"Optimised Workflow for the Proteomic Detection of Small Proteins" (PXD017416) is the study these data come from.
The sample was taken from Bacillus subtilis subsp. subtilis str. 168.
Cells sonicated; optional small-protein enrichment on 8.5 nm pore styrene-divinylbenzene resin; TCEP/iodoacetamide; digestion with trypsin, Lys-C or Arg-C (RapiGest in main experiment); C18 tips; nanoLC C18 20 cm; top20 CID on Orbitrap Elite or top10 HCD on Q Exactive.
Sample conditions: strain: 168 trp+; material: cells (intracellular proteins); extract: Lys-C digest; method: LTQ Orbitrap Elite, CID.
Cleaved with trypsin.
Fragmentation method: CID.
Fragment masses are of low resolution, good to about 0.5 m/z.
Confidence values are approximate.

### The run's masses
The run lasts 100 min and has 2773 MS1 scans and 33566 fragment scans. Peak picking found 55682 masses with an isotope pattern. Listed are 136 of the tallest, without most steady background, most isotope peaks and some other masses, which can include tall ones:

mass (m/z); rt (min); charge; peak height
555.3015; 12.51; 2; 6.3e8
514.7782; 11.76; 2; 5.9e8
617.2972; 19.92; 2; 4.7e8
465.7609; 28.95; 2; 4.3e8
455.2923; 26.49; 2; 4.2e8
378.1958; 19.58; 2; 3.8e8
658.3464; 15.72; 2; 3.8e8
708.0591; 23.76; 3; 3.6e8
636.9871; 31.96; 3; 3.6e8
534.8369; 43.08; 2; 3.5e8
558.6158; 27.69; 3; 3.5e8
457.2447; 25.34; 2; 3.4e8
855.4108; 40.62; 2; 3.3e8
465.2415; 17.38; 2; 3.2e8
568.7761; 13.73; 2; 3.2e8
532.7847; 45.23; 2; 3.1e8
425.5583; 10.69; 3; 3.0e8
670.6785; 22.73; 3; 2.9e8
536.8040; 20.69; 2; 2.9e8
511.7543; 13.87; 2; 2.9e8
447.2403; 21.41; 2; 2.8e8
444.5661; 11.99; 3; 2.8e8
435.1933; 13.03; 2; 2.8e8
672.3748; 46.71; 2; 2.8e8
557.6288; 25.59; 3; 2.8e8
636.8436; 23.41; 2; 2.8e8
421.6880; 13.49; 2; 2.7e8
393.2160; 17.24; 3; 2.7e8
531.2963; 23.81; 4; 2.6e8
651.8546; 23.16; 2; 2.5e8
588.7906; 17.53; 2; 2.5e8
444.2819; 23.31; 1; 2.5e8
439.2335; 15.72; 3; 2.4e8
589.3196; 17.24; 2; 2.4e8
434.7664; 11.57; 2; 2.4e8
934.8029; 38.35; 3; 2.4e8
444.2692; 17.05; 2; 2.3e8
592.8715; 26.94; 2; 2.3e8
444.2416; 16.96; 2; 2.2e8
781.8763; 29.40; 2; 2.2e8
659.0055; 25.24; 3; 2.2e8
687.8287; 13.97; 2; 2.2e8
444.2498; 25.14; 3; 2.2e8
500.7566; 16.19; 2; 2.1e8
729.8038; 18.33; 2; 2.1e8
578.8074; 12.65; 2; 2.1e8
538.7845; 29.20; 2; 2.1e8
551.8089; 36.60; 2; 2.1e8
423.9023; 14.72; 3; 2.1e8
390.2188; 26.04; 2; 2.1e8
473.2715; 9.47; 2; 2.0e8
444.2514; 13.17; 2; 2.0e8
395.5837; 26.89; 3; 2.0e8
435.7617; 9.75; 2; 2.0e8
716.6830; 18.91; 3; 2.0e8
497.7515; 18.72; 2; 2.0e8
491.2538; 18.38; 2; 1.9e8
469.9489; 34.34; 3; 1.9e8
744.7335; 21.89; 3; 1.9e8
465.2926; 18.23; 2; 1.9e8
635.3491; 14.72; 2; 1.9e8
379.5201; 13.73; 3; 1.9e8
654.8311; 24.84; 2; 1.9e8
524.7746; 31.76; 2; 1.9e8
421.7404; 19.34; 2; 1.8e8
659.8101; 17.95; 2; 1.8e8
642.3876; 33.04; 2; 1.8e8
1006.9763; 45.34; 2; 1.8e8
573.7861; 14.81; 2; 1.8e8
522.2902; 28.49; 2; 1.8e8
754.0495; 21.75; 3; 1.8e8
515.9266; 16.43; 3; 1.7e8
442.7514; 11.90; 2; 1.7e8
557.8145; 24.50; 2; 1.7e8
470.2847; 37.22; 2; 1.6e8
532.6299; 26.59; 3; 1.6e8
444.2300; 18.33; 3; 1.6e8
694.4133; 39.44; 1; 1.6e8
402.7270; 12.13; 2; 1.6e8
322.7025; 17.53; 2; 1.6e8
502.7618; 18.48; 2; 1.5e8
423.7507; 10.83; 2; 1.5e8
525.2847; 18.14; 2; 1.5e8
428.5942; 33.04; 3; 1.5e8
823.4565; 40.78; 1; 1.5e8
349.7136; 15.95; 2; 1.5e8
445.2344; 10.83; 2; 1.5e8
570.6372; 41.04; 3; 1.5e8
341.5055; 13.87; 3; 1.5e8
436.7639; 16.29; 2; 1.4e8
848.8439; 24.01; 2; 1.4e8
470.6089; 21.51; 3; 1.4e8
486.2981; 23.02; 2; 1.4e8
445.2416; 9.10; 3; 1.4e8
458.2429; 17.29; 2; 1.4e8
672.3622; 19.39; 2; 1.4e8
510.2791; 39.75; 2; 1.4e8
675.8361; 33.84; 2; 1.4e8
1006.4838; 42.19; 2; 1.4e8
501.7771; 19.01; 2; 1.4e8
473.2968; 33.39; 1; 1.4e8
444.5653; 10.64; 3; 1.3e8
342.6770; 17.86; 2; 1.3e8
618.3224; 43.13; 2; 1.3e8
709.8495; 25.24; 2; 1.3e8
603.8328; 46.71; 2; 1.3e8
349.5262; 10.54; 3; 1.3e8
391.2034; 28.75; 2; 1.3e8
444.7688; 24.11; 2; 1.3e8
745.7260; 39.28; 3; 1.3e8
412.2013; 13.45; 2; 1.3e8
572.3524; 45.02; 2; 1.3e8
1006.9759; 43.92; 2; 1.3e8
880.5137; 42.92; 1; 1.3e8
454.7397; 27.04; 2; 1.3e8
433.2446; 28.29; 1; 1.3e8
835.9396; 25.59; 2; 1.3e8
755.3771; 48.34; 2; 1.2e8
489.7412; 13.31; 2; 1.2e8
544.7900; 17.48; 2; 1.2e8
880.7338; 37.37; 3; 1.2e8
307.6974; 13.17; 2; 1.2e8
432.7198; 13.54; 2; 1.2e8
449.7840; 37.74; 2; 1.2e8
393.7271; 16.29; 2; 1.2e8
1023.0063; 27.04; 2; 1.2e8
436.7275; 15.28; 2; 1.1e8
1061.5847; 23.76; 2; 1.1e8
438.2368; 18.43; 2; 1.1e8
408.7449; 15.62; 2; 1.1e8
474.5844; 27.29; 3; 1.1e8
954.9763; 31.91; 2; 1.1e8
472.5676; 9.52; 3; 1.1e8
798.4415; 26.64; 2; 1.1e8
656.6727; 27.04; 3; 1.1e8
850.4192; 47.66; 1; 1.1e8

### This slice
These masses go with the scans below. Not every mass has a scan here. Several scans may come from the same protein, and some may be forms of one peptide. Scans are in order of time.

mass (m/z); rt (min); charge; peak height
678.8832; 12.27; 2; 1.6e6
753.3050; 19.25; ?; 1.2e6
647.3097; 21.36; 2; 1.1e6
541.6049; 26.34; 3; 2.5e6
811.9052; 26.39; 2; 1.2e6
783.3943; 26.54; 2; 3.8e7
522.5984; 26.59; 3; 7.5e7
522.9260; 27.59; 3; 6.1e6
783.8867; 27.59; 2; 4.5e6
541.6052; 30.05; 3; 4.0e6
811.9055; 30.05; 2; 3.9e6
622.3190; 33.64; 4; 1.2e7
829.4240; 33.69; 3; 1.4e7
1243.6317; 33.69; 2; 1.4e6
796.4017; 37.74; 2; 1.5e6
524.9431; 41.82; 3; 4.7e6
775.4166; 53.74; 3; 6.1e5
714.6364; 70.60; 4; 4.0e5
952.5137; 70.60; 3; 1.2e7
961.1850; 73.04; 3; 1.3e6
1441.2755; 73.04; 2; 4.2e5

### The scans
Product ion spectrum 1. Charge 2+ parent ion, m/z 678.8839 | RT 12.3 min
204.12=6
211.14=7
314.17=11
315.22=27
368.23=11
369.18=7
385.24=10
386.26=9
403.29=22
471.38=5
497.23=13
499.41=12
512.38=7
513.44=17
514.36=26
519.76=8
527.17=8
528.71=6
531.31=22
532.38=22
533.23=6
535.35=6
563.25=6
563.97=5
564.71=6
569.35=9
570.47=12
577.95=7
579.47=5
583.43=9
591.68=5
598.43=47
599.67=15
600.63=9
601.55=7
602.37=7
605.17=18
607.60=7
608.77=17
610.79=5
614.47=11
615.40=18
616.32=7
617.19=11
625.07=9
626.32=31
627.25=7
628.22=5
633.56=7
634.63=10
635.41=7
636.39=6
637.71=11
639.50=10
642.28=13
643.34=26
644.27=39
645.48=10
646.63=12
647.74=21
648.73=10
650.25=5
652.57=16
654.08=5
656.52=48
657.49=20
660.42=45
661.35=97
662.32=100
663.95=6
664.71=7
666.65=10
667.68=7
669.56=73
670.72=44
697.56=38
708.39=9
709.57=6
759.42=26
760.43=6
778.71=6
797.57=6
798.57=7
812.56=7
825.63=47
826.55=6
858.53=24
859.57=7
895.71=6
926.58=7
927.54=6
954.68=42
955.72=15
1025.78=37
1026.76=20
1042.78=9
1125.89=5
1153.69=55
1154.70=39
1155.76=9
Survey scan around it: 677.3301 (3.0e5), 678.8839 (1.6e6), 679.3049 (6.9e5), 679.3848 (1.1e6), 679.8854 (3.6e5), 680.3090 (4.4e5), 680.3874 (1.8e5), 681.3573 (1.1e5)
Shortlist: unassigned

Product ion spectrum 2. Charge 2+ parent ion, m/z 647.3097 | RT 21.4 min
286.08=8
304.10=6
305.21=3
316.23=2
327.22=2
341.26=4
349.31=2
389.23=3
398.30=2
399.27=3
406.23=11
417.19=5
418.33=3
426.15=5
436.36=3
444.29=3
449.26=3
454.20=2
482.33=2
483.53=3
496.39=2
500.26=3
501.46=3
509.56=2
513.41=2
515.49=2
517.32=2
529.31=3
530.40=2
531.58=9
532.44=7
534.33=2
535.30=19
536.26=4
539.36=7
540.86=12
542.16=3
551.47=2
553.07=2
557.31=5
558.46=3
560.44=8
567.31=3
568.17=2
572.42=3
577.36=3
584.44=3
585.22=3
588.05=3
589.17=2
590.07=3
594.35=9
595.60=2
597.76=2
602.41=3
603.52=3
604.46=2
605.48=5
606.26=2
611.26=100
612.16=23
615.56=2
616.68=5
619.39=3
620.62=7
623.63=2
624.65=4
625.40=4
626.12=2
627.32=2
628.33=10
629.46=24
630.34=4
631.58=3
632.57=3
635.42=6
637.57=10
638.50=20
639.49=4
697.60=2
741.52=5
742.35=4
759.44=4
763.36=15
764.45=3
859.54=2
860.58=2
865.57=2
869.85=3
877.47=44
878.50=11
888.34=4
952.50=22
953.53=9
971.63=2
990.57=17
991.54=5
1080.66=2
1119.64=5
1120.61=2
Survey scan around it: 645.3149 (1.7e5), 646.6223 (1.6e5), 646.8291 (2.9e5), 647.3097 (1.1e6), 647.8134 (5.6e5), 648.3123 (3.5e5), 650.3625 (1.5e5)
Shortlist:
- SSEINDIETGTK (secure, 99%)
Labelled peaks: b3-18 = 286.08, b3 = 304.10, y3 = 305.21, b4-18 = 399.27, y4 = 406.23, b4 = 417.19, y5 = 535.30, y5 iso1 = 536.26, y10^2+ = 560.44, b6-18 = 628.33, prec-18^2+ = 638.50, b7 = 759.44, y7 = 763.36, y7 iso1 = 764.45, y8 = 877.47, y8 iso1 = 878.50, b8 = 888.34, y9 = 990.57, y9 iso1 = 991.54

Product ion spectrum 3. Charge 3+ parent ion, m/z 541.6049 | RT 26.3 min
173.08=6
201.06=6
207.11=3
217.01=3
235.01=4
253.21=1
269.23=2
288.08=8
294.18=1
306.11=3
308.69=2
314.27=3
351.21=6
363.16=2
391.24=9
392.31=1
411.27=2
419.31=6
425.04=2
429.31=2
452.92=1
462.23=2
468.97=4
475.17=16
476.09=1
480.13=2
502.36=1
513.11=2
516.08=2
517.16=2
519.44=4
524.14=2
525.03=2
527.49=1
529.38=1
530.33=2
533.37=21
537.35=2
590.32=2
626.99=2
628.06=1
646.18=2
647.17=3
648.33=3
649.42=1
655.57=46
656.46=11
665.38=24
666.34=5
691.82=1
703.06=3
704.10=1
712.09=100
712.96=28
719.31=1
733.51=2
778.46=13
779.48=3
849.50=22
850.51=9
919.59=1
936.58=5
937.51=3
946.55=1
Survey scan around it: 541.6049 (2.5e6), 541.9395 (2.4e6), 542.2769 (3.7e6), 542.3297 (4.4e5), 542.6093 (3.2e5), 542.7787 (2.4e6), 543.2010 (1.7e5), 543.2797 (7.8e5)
Shortlist:
- SLIGERFTEE(+57.02)EQK (outside chance, 25%)
- SLIGERFTEEE(+57.02)QK (outside chance, 25%)
- SLIGERFTE(+57.02)EEQK (outside chance, 20%)
- anything else (outside chance, 30%)
Labelled peaks for the leading candidate: a2 = 173.08, b2 = 201.06, b3 = 314.27, y11^3+ or y7-18^2+ = 475.17, y9^2+ = 626.99, y10^2+ = 655.57, y11^2+ = 712.09

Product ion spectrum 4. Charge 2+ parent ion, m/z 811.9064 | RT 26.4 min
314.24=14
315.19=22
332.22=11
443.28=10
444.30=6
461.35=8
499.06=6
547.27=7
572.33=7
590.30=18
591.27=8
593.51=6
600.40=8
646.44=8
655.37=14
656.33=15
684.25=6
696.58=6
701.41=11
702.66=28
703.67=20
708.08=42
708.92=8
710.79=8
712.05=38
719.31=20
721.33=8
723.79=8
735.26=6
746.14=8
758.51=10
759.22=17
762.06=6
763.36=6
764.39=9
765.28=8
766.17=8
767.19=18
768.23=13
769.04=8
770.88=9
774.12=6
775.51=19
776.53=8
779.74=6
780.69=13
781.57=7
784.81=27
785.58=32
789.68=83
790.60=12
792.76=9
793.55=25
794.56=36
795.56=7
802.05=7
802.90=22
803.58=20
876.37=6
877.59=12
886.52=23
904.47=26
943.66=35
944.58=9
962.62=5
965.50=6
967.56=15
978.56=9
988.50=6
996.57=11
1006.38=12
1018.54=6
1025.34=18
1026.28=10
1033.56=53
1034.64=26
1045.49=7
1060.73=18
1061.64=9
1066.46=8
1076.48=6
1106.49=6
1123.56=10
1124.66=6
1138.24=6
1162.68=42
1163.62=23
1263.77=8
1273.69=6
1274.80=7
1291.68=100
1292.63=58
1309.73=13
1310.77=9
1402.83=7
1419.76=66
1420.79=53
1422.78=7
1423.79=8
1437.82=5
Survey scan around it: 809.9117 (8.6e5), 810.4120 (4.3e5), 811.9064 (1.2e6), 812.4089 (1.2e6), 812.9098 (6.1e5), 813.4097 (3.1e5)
Shortlist: unassigned

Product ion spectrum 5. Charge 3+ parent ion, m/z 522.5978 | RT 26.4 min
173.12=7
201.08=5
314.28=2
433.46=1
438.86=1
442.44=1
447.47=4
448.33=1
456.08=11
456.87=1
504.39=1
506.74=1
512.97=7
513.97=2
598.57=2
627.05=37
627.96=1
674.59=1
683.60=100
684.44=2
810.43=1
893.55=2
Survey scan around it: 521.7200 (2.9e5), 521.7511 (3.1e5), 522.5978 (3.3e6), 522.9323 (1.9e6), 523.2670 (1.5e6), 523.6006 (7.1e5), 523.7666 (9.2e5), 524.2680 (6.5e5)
Shortlist:
- SLIGERFTEEEQK (probable, 90%)
Labelled peaks: a2 = 173.12, b2 = 201.08, y7^2+ or y11^3+ = 456.08, y10^2+ = 627.05, y11^2+ = 683.60

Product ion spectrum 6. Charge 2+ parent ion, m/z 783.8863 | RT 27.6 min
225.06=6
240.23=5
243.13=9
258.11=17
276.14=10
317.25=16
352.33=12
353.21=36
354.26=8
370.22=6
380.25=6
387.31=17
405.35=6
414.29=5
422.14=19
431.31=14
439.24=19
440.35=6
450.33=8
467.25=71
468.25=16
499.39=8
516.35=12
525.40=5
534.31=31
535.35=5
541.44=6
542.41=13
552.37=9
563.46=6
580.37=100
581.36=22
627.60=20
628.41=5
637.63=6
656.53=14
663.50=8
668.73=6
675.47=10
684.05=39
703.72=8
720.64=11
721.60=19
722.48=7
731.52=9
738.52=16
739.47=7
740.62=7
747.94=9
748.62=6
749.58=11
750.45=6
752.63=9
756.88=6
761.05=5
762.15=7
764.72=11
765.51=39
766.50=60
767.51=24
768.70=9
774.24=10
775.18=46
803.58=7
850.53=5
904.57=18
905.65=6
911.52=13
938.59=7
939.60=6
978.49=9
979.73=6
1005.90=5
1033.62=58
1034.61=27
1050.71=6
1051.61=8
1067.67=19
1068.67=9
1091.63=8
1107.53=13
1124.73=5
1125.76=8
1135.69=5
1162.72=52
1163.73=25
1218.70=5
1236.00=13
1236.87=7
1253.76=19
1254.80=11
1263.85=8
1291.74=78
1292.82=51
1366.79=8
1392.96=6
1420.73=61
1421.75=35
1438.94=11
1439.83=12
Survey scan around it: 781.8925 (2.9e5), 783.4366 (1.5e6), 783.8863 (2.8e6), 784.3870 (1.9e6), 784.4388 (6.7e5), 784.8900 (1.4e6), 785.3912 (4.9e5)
Shortlist:
- SLIGERFTEEEQ(+0.98)K (secure, 99%)
Labelled peaks: y2 = 276.14, y3-18 = 387.31, y3 = 405.35, y4-18 = 516.35, y4 = 534.31, y4 iso1 = 535.35, y10^2+ = 627.60, b6 = 656.53, y5 = 663.50, y11^2+ = 684.05, y12^2+ = 740.62, prec-18^2+ = 775.18, b7 = 803.58, b8 = 904.57, b8 iso1 = 905.65, y7 = 911.52, b9 = 1033.62, b9 iso1 = 1034.61, y8 = 1067.67, y8 iso1 = 1068.67, b10 = 1162.72, b10 iso1 = 1163.73, y10 = 1253.76, y10 iso1 = 1254.80, b11 = 1291.74, b11 iso1 = 1292.82, y11 = 1366.79, b12 = 1420.73, b12 iso1 = 1421.75

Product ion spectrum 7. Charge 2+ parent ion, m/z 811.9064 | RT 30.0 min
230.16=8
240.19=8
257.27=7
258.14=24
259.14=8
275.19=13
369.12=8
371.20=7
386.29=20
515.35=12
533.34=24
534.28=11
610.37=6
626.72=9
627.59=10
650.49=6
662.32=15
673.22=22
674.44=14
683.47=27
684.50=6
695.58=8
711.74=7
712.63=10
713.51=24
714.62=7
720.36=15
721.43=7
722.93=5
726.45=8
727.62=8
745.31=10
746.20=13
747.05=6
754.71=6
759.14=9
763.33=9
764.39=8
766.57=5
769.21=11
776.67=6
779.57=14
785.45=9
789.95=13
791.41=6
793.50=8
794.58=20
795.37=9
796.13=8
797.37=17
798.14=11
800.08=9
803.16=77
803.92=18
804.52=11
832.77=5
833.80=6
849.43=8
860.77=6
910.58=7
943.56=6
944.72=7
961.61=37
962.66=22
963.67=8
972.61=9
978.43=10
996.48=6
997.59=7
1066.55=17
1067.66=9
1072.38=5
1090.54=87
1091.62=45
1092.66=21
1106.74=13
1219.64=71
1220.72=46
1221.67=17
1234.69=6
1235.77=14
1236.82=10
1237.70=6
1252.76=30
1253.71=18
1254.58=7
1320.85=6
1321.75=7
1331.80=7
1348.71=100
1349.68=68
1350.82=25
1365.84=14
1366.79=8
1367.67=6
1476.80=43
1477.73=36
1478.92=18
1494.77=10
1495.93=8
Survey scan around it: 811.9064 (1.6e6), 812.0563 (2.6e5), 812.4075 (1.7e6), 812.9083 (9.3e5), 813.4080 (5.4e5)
Shortlist:
- (+57.02)-SLIGERFTEEEQK (probable, 85%)
- anything else (outside chance, 15%)
Labelled peaks: a2 = 230.16, b2-18 = 240.19, y2-18 = 257.27, b2 = 258.14, y2 = 275.19, b3 = 371.20, y3-18 = 386.29, y4-18 = 515.35, y4 = 533.34, y4 iso1 = 534.28, b10^2+ = 610.37, y5 = 662.32, y11^2+ = 683.47, b6-18 = 695.58, b6 = 713.51, b6 iso1 = 714.62, y6 = 763.33, prec-18^2+ = 803.16, y7 = 910.58, b8-18 = 943.56, b8 = 961.61, b8 iso1 = 962.66, y8 = 1066.55, y8 iso1 = 1067.66, b9 = 1090.54, b9 iso1 = 1091.62, b10 = 1219.64, b10 iso1 = 1220.72, y10-18 = 1234.69, y10 = 1252.76, y10 iso1 = 1253.71, b11-17 = 1331.80, b11 = 1348.71, b11 iso1 = 1349.68, y11 = 1365.84, y11 iso1 = 1366.79, b12 = 1476.80, b12 iso1 = 1477.73

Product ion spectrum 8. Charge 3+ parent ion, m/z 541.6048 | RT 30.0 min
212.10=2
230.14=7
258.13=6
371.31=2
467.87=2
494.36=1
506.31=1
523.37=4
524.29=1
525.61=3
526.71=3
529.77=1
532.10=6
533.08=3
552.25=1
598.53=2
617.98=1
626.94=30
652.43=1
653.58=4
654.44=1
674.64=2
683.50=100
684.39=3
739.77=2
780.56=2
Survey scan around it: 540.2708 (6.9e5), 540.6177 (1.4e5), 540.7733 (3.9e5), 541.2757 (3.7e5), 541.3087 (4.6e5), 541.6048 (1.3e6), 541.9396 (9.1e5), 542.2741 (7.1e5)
Shortlist:
- (+57.02)-SLIGERFTEEEQK (favoured, 80%)
- anything else (outside chance, 20%)
Labelled peaks: a2 = 230.14, b3 = 371.31, y9^2+ = 598.53, y10^2+ = 626.94, y11^2+ = 683.50, y12^2+ = 739.77

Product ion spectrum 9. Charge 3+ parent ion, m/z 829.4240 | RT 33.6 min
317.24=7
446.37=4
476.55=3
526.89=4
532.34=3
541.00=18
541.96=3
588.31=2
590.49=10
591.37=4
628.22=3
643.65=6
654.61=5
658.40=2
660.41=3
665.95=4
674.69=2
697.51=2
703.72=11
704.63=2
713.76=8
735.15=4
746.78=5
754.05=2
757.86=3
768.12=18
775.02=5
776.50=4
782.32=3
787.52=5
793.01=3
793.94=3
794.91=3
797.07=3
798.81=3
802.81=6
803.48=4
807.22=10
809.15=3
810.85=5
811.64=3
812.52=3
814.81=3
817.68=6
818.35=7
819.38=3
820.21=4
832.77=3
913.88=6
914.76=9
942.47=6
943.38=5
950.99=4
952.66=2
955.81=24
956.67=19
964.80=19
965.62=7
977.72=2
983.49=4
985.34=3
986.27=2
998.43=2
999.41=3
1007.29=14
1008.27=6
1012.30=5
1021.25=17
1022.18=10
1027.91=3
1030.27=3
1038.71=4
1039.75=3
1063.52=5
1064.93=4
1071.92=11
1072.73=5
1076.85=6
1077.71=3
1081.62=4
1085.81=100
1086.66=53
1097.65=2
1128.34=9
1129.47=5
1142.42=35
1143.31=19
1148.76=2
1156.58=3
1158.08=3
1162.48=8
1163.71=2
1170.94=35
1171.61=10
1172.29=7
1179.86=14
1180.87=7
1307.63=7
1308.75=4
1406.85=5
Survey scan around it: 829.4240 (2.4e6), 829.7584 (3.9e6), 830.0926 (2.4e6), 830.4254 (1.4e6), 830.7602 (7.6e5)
Shortlist:
- LYRSFRQEVPEEEYTIELGK (secure, 99%)
Labelled peaks: y3 = 317.24, y4 = 446.37, b8^2+ = 541.00, b9^2+ = 590.49, y6 = 660.41, b11^2+ or y12^2+ = 703.72, b12^2+ = 768.12, b15-18^2+ or b15-17^2+ = 955.81, b15^2+ = 964.80, b16^2+ = 1021.25, y9 = 1081.62, b17^2+ = 1085.81, b18^2+ = 1142.42, b19^2+ = 1170.94, b9 = 1179.86, b9 iso1 = 1180.87, y11 = 1307.63, y11 iso1 = 1308.75, y12 = 1406.85

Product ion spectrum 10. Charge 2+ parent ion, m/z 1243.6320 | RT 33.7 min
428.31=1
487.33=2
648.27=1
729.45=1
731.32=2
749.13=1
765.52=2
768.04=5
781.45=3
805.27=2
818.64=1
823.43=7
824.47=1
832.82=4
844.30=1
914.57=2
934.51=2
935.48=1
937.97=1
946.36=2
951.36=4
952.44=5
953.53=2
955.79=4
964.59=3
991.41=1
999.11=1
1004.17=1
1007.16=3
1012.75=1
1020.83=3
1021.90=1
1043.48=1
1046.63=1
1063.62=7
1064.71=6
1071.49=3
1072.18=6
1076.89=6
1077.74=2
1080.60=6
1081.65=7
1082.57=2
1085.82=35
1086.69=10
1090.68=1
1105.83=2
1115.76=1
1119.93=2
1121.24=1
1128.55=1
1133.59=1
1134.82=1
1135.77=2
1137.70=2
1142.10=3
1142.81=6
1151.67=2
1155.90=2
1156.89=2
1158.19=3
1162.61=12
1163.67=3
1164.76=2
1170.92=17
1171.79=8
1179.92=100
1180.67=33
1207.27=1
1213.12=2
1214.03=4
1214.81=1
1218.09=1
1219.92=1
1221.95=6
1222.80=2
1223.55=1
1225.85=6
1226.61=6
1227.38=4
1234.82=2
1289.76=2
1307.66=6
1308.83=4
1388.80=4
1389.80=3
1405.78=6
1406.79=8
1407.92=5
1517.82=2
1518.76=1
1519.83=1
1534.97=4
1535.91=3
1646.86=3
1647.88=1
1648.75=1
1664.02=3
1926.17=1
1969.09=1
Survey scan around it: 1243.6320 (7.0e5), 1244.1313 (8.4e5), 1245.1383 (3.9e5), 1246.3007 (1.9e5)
Same neutral mass as scan 9, in a different charge state and at about the same time. Shared peaks include scan 9's b9, b17^2+, b19^2+, y9, y11 and y12.
Shortlist:
- LYRSFRQEVPEEEYTIELGK (secure, 99%)
Labelled peaks: b7 = 951.36, y8 = 952.44, y8 iso1 = 953.53, b8 = 1080.60, y9 = 1081.65, y9 iso1 = 1082.57, b17^2+ = 1085.82, b9-17 = 1162.61, b9-17 iso1 = 1163.67, b19^2+ = 1170.92, b9 = 1179.92, prec-18^2+ = 1234.82, y11 = 1307.66, y11 iso1 = 1308.83, b11 = 1405.78, y12 = 1406.79, y12 iso1 = 1407.92, b12 = 1534.97

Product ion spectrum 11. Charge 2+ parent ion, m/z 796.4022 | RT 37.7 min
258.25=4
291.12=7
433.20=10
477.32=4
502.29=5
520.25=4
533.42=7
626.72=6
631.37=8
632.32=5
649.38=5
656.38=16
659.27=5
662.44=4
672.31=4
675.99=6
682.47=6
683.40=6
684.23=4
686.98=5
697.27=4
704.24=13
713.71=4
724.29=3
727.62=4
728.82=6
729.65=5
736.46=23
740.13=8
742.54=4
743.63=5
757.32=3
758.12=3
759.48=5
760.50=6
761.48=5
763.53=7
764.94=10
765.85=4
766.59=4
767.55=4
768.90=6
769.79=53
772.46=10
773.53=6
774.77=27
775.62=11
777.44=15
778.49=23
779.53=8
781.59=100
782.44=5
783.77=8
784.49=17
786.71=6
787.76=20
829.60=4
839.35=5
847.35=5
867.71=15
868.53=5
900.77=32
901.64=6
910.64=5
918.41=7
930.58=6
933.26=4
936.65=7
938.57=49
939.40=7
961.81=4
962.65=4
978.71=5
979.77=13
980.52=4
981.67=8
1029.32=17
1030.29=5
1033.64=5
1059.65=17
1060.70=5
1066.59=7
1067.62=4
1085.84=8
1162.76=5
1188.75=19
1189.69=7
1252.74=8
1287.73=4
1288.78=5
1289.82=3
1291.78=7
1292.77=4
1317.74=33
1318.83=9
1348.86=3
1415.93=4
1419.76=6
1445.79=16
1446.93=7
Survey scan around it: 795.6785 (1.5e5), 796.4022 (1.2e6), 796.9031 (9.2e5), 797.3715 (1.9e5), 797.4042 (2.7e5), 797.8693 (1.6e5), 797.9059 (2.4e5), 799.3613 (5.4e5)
Shortlist:
- (+26.02)-SLIGERFTEEEQK (outside chance, 35%)
- anything else (favoured, 65%)
Labelled peaks: y2-17 = 258.25, y4 = 533.42, y5 = 662.44, b6 = 682.47, y12^2+ = 740.13, y6 = 763.53, prec-18^2+ = 787.76, b7 = 829.60, y7 = 910.64, b8 = 930.58, b9 = 1059.65, b9 iso1 = 1060.70, y8 = 1066.59, y8 iso1 = 1067.62, b10 = 1188.75, b10 iso1 = 1189.69, y10 = 1252.74, b11 = 1317.74, b11 iso1 = 1318.83, b12 = 1445.79, b12 iso1 = 1446.93

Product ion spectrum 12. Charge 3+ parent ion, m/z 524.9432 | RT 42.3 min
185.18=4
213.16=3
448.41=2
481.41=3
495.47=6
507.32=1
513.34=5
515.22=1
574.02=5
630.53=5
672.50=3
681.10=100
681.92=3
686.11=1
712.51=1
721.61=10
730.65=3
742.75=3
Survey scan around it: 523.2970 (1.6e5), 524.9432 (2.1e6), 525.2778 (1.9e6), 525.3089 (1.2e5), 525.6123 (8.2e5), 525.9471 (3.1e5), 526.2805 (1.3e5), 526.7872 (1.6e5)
Shortlist:
- LVTLYDRFRFEN (probable, 90%)
Labelled peaks: a2 = 185.18, b2 = 213.16, y9^2+ = 630.53, y10^2+ = 681.10, y11^2+ = 730.65

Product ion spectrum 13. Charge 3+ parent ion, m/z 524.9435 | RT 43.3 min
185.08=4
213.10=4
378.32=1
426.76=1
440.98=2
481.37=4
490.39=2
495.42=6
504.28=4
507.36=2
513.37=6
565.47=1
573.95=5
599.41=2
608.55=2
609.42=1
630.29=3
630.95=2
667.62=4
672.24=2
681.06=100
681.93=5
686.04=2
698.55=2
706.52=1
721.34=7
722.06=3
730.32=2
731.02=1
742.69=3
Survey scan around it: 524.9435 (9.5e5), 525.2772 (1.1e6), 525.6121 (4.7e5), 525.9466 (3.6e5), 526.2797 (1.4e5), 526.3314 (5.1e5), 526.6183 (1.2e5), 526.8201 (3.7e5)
The same precursor as scan 12. The peaks in common include that scan's b2, y9^2+ and y10^2+.
Shortlist:
- LVTLYDRFRFEN (secure, 99%)
Labelled peaks: a2 = 185.08, b2 = 213.10, y9^2+ = 630.29, y10^2+ = 681.06

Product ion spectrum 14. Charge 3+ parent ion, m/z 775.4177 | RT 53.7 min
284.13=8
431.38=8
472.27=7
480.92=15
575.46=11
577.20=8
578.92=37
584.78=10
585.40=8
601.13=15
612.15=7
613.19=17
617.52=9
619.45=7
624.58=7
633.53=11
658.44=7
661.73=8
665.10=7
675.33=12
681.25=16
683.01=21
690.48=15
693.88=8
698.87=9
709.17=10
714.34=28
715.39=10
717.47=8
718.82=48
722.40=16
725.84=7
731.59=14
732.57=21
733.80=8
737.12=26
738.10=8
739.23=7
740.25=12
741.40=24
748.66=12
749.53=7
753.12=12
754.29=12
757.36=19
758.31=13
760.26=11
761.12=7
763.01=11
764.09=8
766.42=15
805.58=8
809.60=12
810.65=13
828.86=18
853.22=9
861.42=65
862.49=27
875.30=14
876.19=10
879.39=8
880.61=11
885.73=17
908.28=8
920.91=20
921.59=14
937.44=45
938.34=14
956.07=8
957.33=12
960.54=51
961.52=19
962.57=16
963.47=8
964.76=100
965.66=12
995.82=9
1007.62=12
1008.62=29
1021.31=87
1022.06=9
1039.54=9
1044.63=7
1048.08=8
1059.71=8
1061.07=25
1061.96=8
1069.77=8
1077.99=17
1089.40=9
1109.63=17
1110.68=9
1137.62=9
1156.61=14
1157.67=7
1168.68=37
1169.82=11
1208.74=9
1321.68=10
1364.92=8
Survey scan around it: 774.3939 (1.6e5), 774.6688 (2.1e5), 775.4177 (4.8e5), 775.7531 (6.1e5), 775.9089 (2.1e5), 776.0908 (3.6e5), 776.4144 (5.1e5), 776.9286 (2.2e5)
Shortlist:
- GLLISAIRDNDPVVFLEHM(+57.02)K (uncertain, 40%)
- GLLISAIRDNDPVVFLEH(+57.02)MK (outside chance, 30%)
- anything else (outside chance, 30%)
Labelled peaks for the leading candidate: b3 = 284.13, y6^2+ = 431.38, y3 = 472.27, y7^2+ = 480.92, y9^2+ = 578.92, b11^2+ or y14-18^3+ = 584.78, y4 = 601.13, b12-18^2+ = 624.58, b12^2+ = 633.53, y17^3+ = 681.25, b13^2+ = 683.01, y5 = 714.34, y5 iso1 = 715.39, y18^3+ = 718.82, b14^2+ = 732.57, y13^2+ = 828.86, y6 = 861.42, y14^2+ = 885.73, y15^2+ = 920.91, y7 = 960.54, y7 iso1 = 961.52, y16^2+ = 964.76, b18^2+ = 995.82, y17^2+ = 1021.31, y8 = 1059.71, y9 = 1156.61, y9 iso1 = 1157.67, b11 = 1168.68, b11 iso1 = 1169.82, b13 = 1364.92

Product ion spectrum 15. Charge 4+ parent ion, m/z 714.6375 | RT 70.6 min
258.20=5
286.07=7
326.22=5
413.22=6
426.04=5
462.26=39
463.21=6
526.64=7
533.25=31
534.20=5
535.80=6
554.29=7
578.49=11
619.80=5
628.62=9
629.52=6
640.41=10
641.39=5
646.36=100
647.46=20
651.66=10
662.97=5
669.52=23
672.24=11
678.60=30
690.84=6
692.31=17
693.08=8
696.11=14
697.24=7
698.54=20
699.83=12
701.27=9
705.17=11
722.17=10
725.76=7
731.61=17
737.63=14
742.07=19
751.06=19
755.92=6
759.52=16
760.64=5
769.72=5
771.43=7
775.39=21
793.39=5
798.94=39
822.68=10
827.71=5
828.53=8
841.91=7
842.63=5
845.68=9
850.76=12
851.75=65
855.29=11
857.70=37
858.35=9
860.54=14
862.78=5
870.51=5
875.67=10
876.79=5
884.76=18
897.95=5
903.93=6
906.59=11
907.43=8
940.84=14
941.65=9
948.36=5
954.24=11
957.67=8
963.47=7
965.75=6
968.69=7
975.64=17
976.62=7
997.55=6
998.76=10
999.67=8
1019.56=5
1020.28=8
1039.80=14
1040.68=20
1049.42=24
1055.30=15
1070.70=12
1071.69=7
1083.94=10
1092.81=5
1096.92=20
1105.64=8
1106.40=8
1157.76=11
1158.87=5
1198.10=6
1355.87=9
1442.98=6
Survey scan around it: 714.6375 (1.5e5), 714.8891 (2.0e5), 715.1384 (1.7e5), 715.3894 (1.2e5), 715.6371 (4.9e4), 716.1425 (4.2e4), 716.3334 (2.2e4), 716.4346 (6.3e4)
Shortlist:
- DGISAEVVDLRTVSPLDIDTIIASVEK (secure, 99%)
Labelled peaks: b3 = 286.07, y4 = 462.26, y4 iso1 = 463.21, y5 = 533.25, y5 iso1 = 534.20, b11^2+ = 578.49, y6 = 646.36, y6 iso1 = 647.46, b13-18^2+ = 669.52, b7 = 672.24, b13^2+ = 678.60, y13-18^2+ = 698.54, b14^2+ = 722.17, y14-18^2+ = 742.07, y14^2+ = 751.06, y7 = 759.52, y7 iso1 = 760.64, b8 = 771.43, y23^3+ = 828.53, y24^3+ = 857.70, y8 = 860.54, b17-18^2+ = 875.67, b17^2+ = 884.76, y9 = 975.64, b19^2+ = 998.76, b20^2+ = 1049.42, y10-18 = 1070.70, y20^2+ = 1092.81, b21^2+ = 1105.64

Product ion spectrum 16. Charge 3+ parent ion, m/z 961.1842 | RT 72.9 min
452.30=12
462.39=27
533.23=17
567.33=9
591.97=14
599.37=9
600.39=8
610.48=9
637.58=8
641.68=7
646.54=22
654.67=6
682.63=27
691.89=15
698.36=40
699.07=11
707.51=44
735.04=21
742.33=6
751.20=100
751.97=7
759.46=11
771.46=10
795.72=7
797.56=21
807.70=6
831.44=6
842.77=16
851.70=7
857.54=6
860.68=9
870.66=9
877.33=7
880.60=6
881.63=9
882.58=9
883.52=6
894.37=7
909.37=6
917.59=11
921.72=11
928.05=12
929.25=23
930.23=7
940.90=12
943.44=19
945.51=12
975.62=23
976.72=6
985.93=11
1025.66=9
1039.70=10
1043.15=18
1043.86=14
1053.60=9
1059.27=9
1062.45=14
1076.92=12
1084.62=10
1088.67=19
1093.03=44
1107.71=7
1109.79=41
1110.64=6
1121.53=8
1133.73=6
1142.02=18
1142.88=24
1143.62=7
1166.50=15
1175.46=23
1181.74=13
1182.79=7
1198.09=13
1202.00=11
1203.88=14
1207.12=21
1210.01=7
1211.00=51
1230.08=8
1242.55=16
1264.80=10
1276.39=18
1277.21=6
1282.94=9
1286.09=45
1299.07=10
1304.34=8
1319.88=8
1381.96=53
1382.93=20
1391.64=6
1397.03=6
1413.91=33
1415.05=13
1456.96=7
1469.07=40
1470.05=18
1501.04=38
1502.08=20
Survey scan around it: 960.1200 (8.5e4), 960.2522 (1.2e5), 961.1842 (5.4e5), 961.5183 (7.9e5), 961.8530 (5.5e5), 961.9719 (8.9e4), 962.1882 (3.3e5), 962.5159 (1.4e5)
Compared with scan 15, the neutral mass is about 26.01 Da heavier. Shared peaks include scan 15's y4, y5, y6, y7, y8, y9, y14^2+ and y20^2+. Shifted by that mass, divided by the ion's charge: that scan's b7 to 698.36, b8 to 797.56, b14^2+ to 735.04, b20^2+ to 1062.45.
Shortlist:
- (+26.02)-DGISAEVVDLRTVSPLDIDTIIASVEK (favoured, 70%)
- anything else (outside chance, 30%)
Labelled peaks: b5-18 = 452.30, y4 = 462.39, y5 = 533.23, b6 = 599.37, y6 = 646.54, b13-18^2+ = 682.63, b7 = 698.36, y13^2+ = 707.51, b14^2+ = 735.04, y14^2+ = 751.20, y7 = 759.46, b8 = 797.56, y8 = 860.68, y17^2+ = 929.25, y9 = 975.62, y9 iso1 = 976.72, y18^2+ = 985.93, b10 = 1025.66, y19^2+ = 1043.15, b20^2+ = 1062.45, y10 = 1088.67, y20^2+ = 1093.03, b21-18^2+ = 1109.79, b22-18^2+ = 1166.50, b22^2+ = 1175.46, b11 = 1181.74, b11 iso1 = 1182.79, b23-18^2+ = 1202.00, y11 = 1203.88, y22^2+ = 1207.12, b23^2+ = 1211.00, y23^2+ = 1242.55, b12-18 = 1264.80, b12 = 1282.94, y24^2+ = 1286.09, b13 = 1381.96, b13 iso1 = 1382.93, y13 = 1413.91, y13 iso1 = 1415.05, b14 = 1469.07, b14 iso1 = 1470.05, y14 = 1501.04, y14 iso1 = 1502.08

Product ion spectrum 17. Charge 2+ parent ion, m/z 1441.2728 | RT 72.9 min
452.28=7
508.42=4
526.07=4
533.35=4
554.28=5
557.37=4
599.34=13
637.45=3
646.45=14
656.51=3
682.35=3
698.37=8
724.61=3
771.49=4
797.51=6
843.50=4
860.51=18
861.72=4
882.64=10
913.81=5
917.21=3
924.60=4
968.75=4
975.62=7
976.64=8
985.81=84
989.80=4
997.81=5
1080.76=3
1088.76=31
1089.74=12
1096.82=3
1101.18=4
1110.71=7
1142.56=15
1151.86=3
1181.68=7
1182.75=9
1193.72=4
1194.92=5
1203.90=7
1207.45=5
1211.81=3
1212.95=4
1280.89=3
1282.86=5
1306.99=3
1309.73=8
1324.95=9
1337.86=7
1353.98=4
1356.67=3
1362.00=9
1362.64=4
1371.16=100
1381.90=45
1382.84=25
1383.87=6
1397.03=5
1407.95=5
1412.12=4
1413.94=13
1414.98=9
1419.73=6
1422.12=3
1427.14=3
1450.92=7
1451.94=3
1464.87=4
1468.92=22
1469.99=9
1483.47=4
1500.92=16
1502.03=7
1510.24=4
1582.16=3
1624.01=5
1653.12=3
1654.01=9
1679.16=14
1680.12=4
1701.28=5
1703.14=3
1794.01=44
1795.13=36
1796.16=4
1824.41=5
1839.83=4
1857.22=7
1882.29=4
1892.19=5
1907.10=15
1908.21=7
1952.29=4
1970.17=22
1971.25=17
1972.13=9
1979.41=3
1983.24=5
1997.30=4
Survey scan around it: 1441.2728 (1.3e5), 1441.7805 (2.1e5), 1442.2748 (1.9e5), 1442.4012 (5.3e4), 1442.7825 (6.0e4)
Against scan 15, the neutral mass is about 26.01 Da heavier. The peaks in common include scan 15's y5, y6, y8 and y9. Moved by the same mass: that scan's b7 to 698.37, b8 to 797.51.
Shortlist:
- (+26.02)-DGISAEVVDLRTVSPLDIDTIIASVEK (favoured, 75%)
- anything else (outside chance, 25%)
Labelled peaks: b5-18 = 452.28, y5 = 533.35, b6 = 599.34, y6 = 646.45, b7 = 698.37, b8 = 797.51, y8-17 = 843.50, y8 = 860.51, y9 = 975.62, y18^2+ = 985.81, y10 = 1088.76, y10 iso1 = 1089.74, y21^2+ = 1142.56, b11 = 1181.68, b12 = 1282.86, y26-18^2+ = 1362.00, y26^2+ = 1371.16, b13 = 1381.90, b13 iso1 = 1382.84, y13 = 1413.94, y13 iso1 = 1414.98, b14-18 = 1450.92, b14 = 1468.92, b14 iso1 = 1469.99, y14 = 1500.92, y14 iso1 = 1502.03, b16 = 1679.16, b16 iso1 = 1680.12, b17 = 1794.01, b17 iso1 = 1795.13, y17 = 1857.22, b18 = 1907.10, b18 iso1 = 1908.21, y18-18 = 1952.29, y18 = 1970.17, y18 iso1 = 1971.25

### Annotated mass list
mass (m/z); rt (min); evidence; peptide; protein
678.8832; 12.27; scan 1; unassigned; -
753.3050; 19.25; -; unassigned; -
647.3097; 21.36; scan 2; SSEINDIETGTK; ykzF
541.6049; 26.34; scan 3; SLIGERFTEE(+57.02)EQK (only a guess); ykzF, if the peptide is right
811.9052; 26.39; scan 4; unassigned; -
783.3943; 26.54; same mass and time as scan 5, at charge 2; SLIGERFTEEEQK; ykzF
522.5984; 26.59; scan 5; SLIGERFTEEEQK; ykzF
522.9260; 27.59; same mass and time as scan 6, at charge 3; SLIGERFTEEEQ(+0.98)K; ykzF
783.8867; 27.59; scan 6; SLIGERFTEEEQ(+0.98)K; ykzF
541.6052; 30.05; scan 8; (+57.02)-SLIGERFTEEEQK (uncertain); ykzF, if the peptide is right
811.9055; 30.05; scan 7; (+57.02)-SLIGERFTEEEQK; ykzF
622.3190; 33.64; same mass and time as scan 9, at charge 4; LYRSFRQEVPEEEYTIELGK; pdhB
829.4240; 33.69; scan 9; LYRSFRQEVPEEEYTIELGK; pdhB
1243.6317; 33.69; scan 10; LYRSFRQEVPEEEYTIELGK; pdhB
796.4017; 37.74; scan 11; (+26.02)-SLIGERFTEEEQK (only a guess); ykzF, if the peptide is right
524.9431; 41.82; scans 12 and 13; LVTLYDRFRFEN; ykzF
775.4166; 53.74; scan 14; GLLISAIRDNDPVVFLEHM(+57.02)K (only a guess); pdhB, if the peptide is right
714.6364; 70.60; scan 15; DGISAEVVDLRTVSPLDIDTIIASVEK; pdhB
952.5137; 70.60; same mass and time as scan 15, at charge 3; DGISAEVVDLRTVSPLDIDTIIASVEK; pdhB
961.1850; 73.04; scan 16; (+26.02)-DGISAEVVDLRTVSPLDIDTIIASVEK (uncertain); pdhB, if the peptide is right
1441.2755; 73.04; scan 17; (+26.02)-DGISAEVVDLRTVSPLDIDTIIASVEK (uncertain); pdhB, if the peptide is right

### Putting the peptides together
- Scans 2, 5, 6, 7, 12 and 13: 3 peptides of Uncharacterized protein YkzF (ykzF, O31697). These scans cover residues 4-16, 33-44 and 54-65 of its 65 residues. Scans 3, 8 and 11 may belong here too.
- Scans 9, 10 and 15: 2 peptides of Pyruvate dehydrogenase E1 component subunit beta (pdhB, P21882). These scans cover residues 176-195 and 227-253 of its 325 residues. Scans 14, 16 and 17 may belong here too.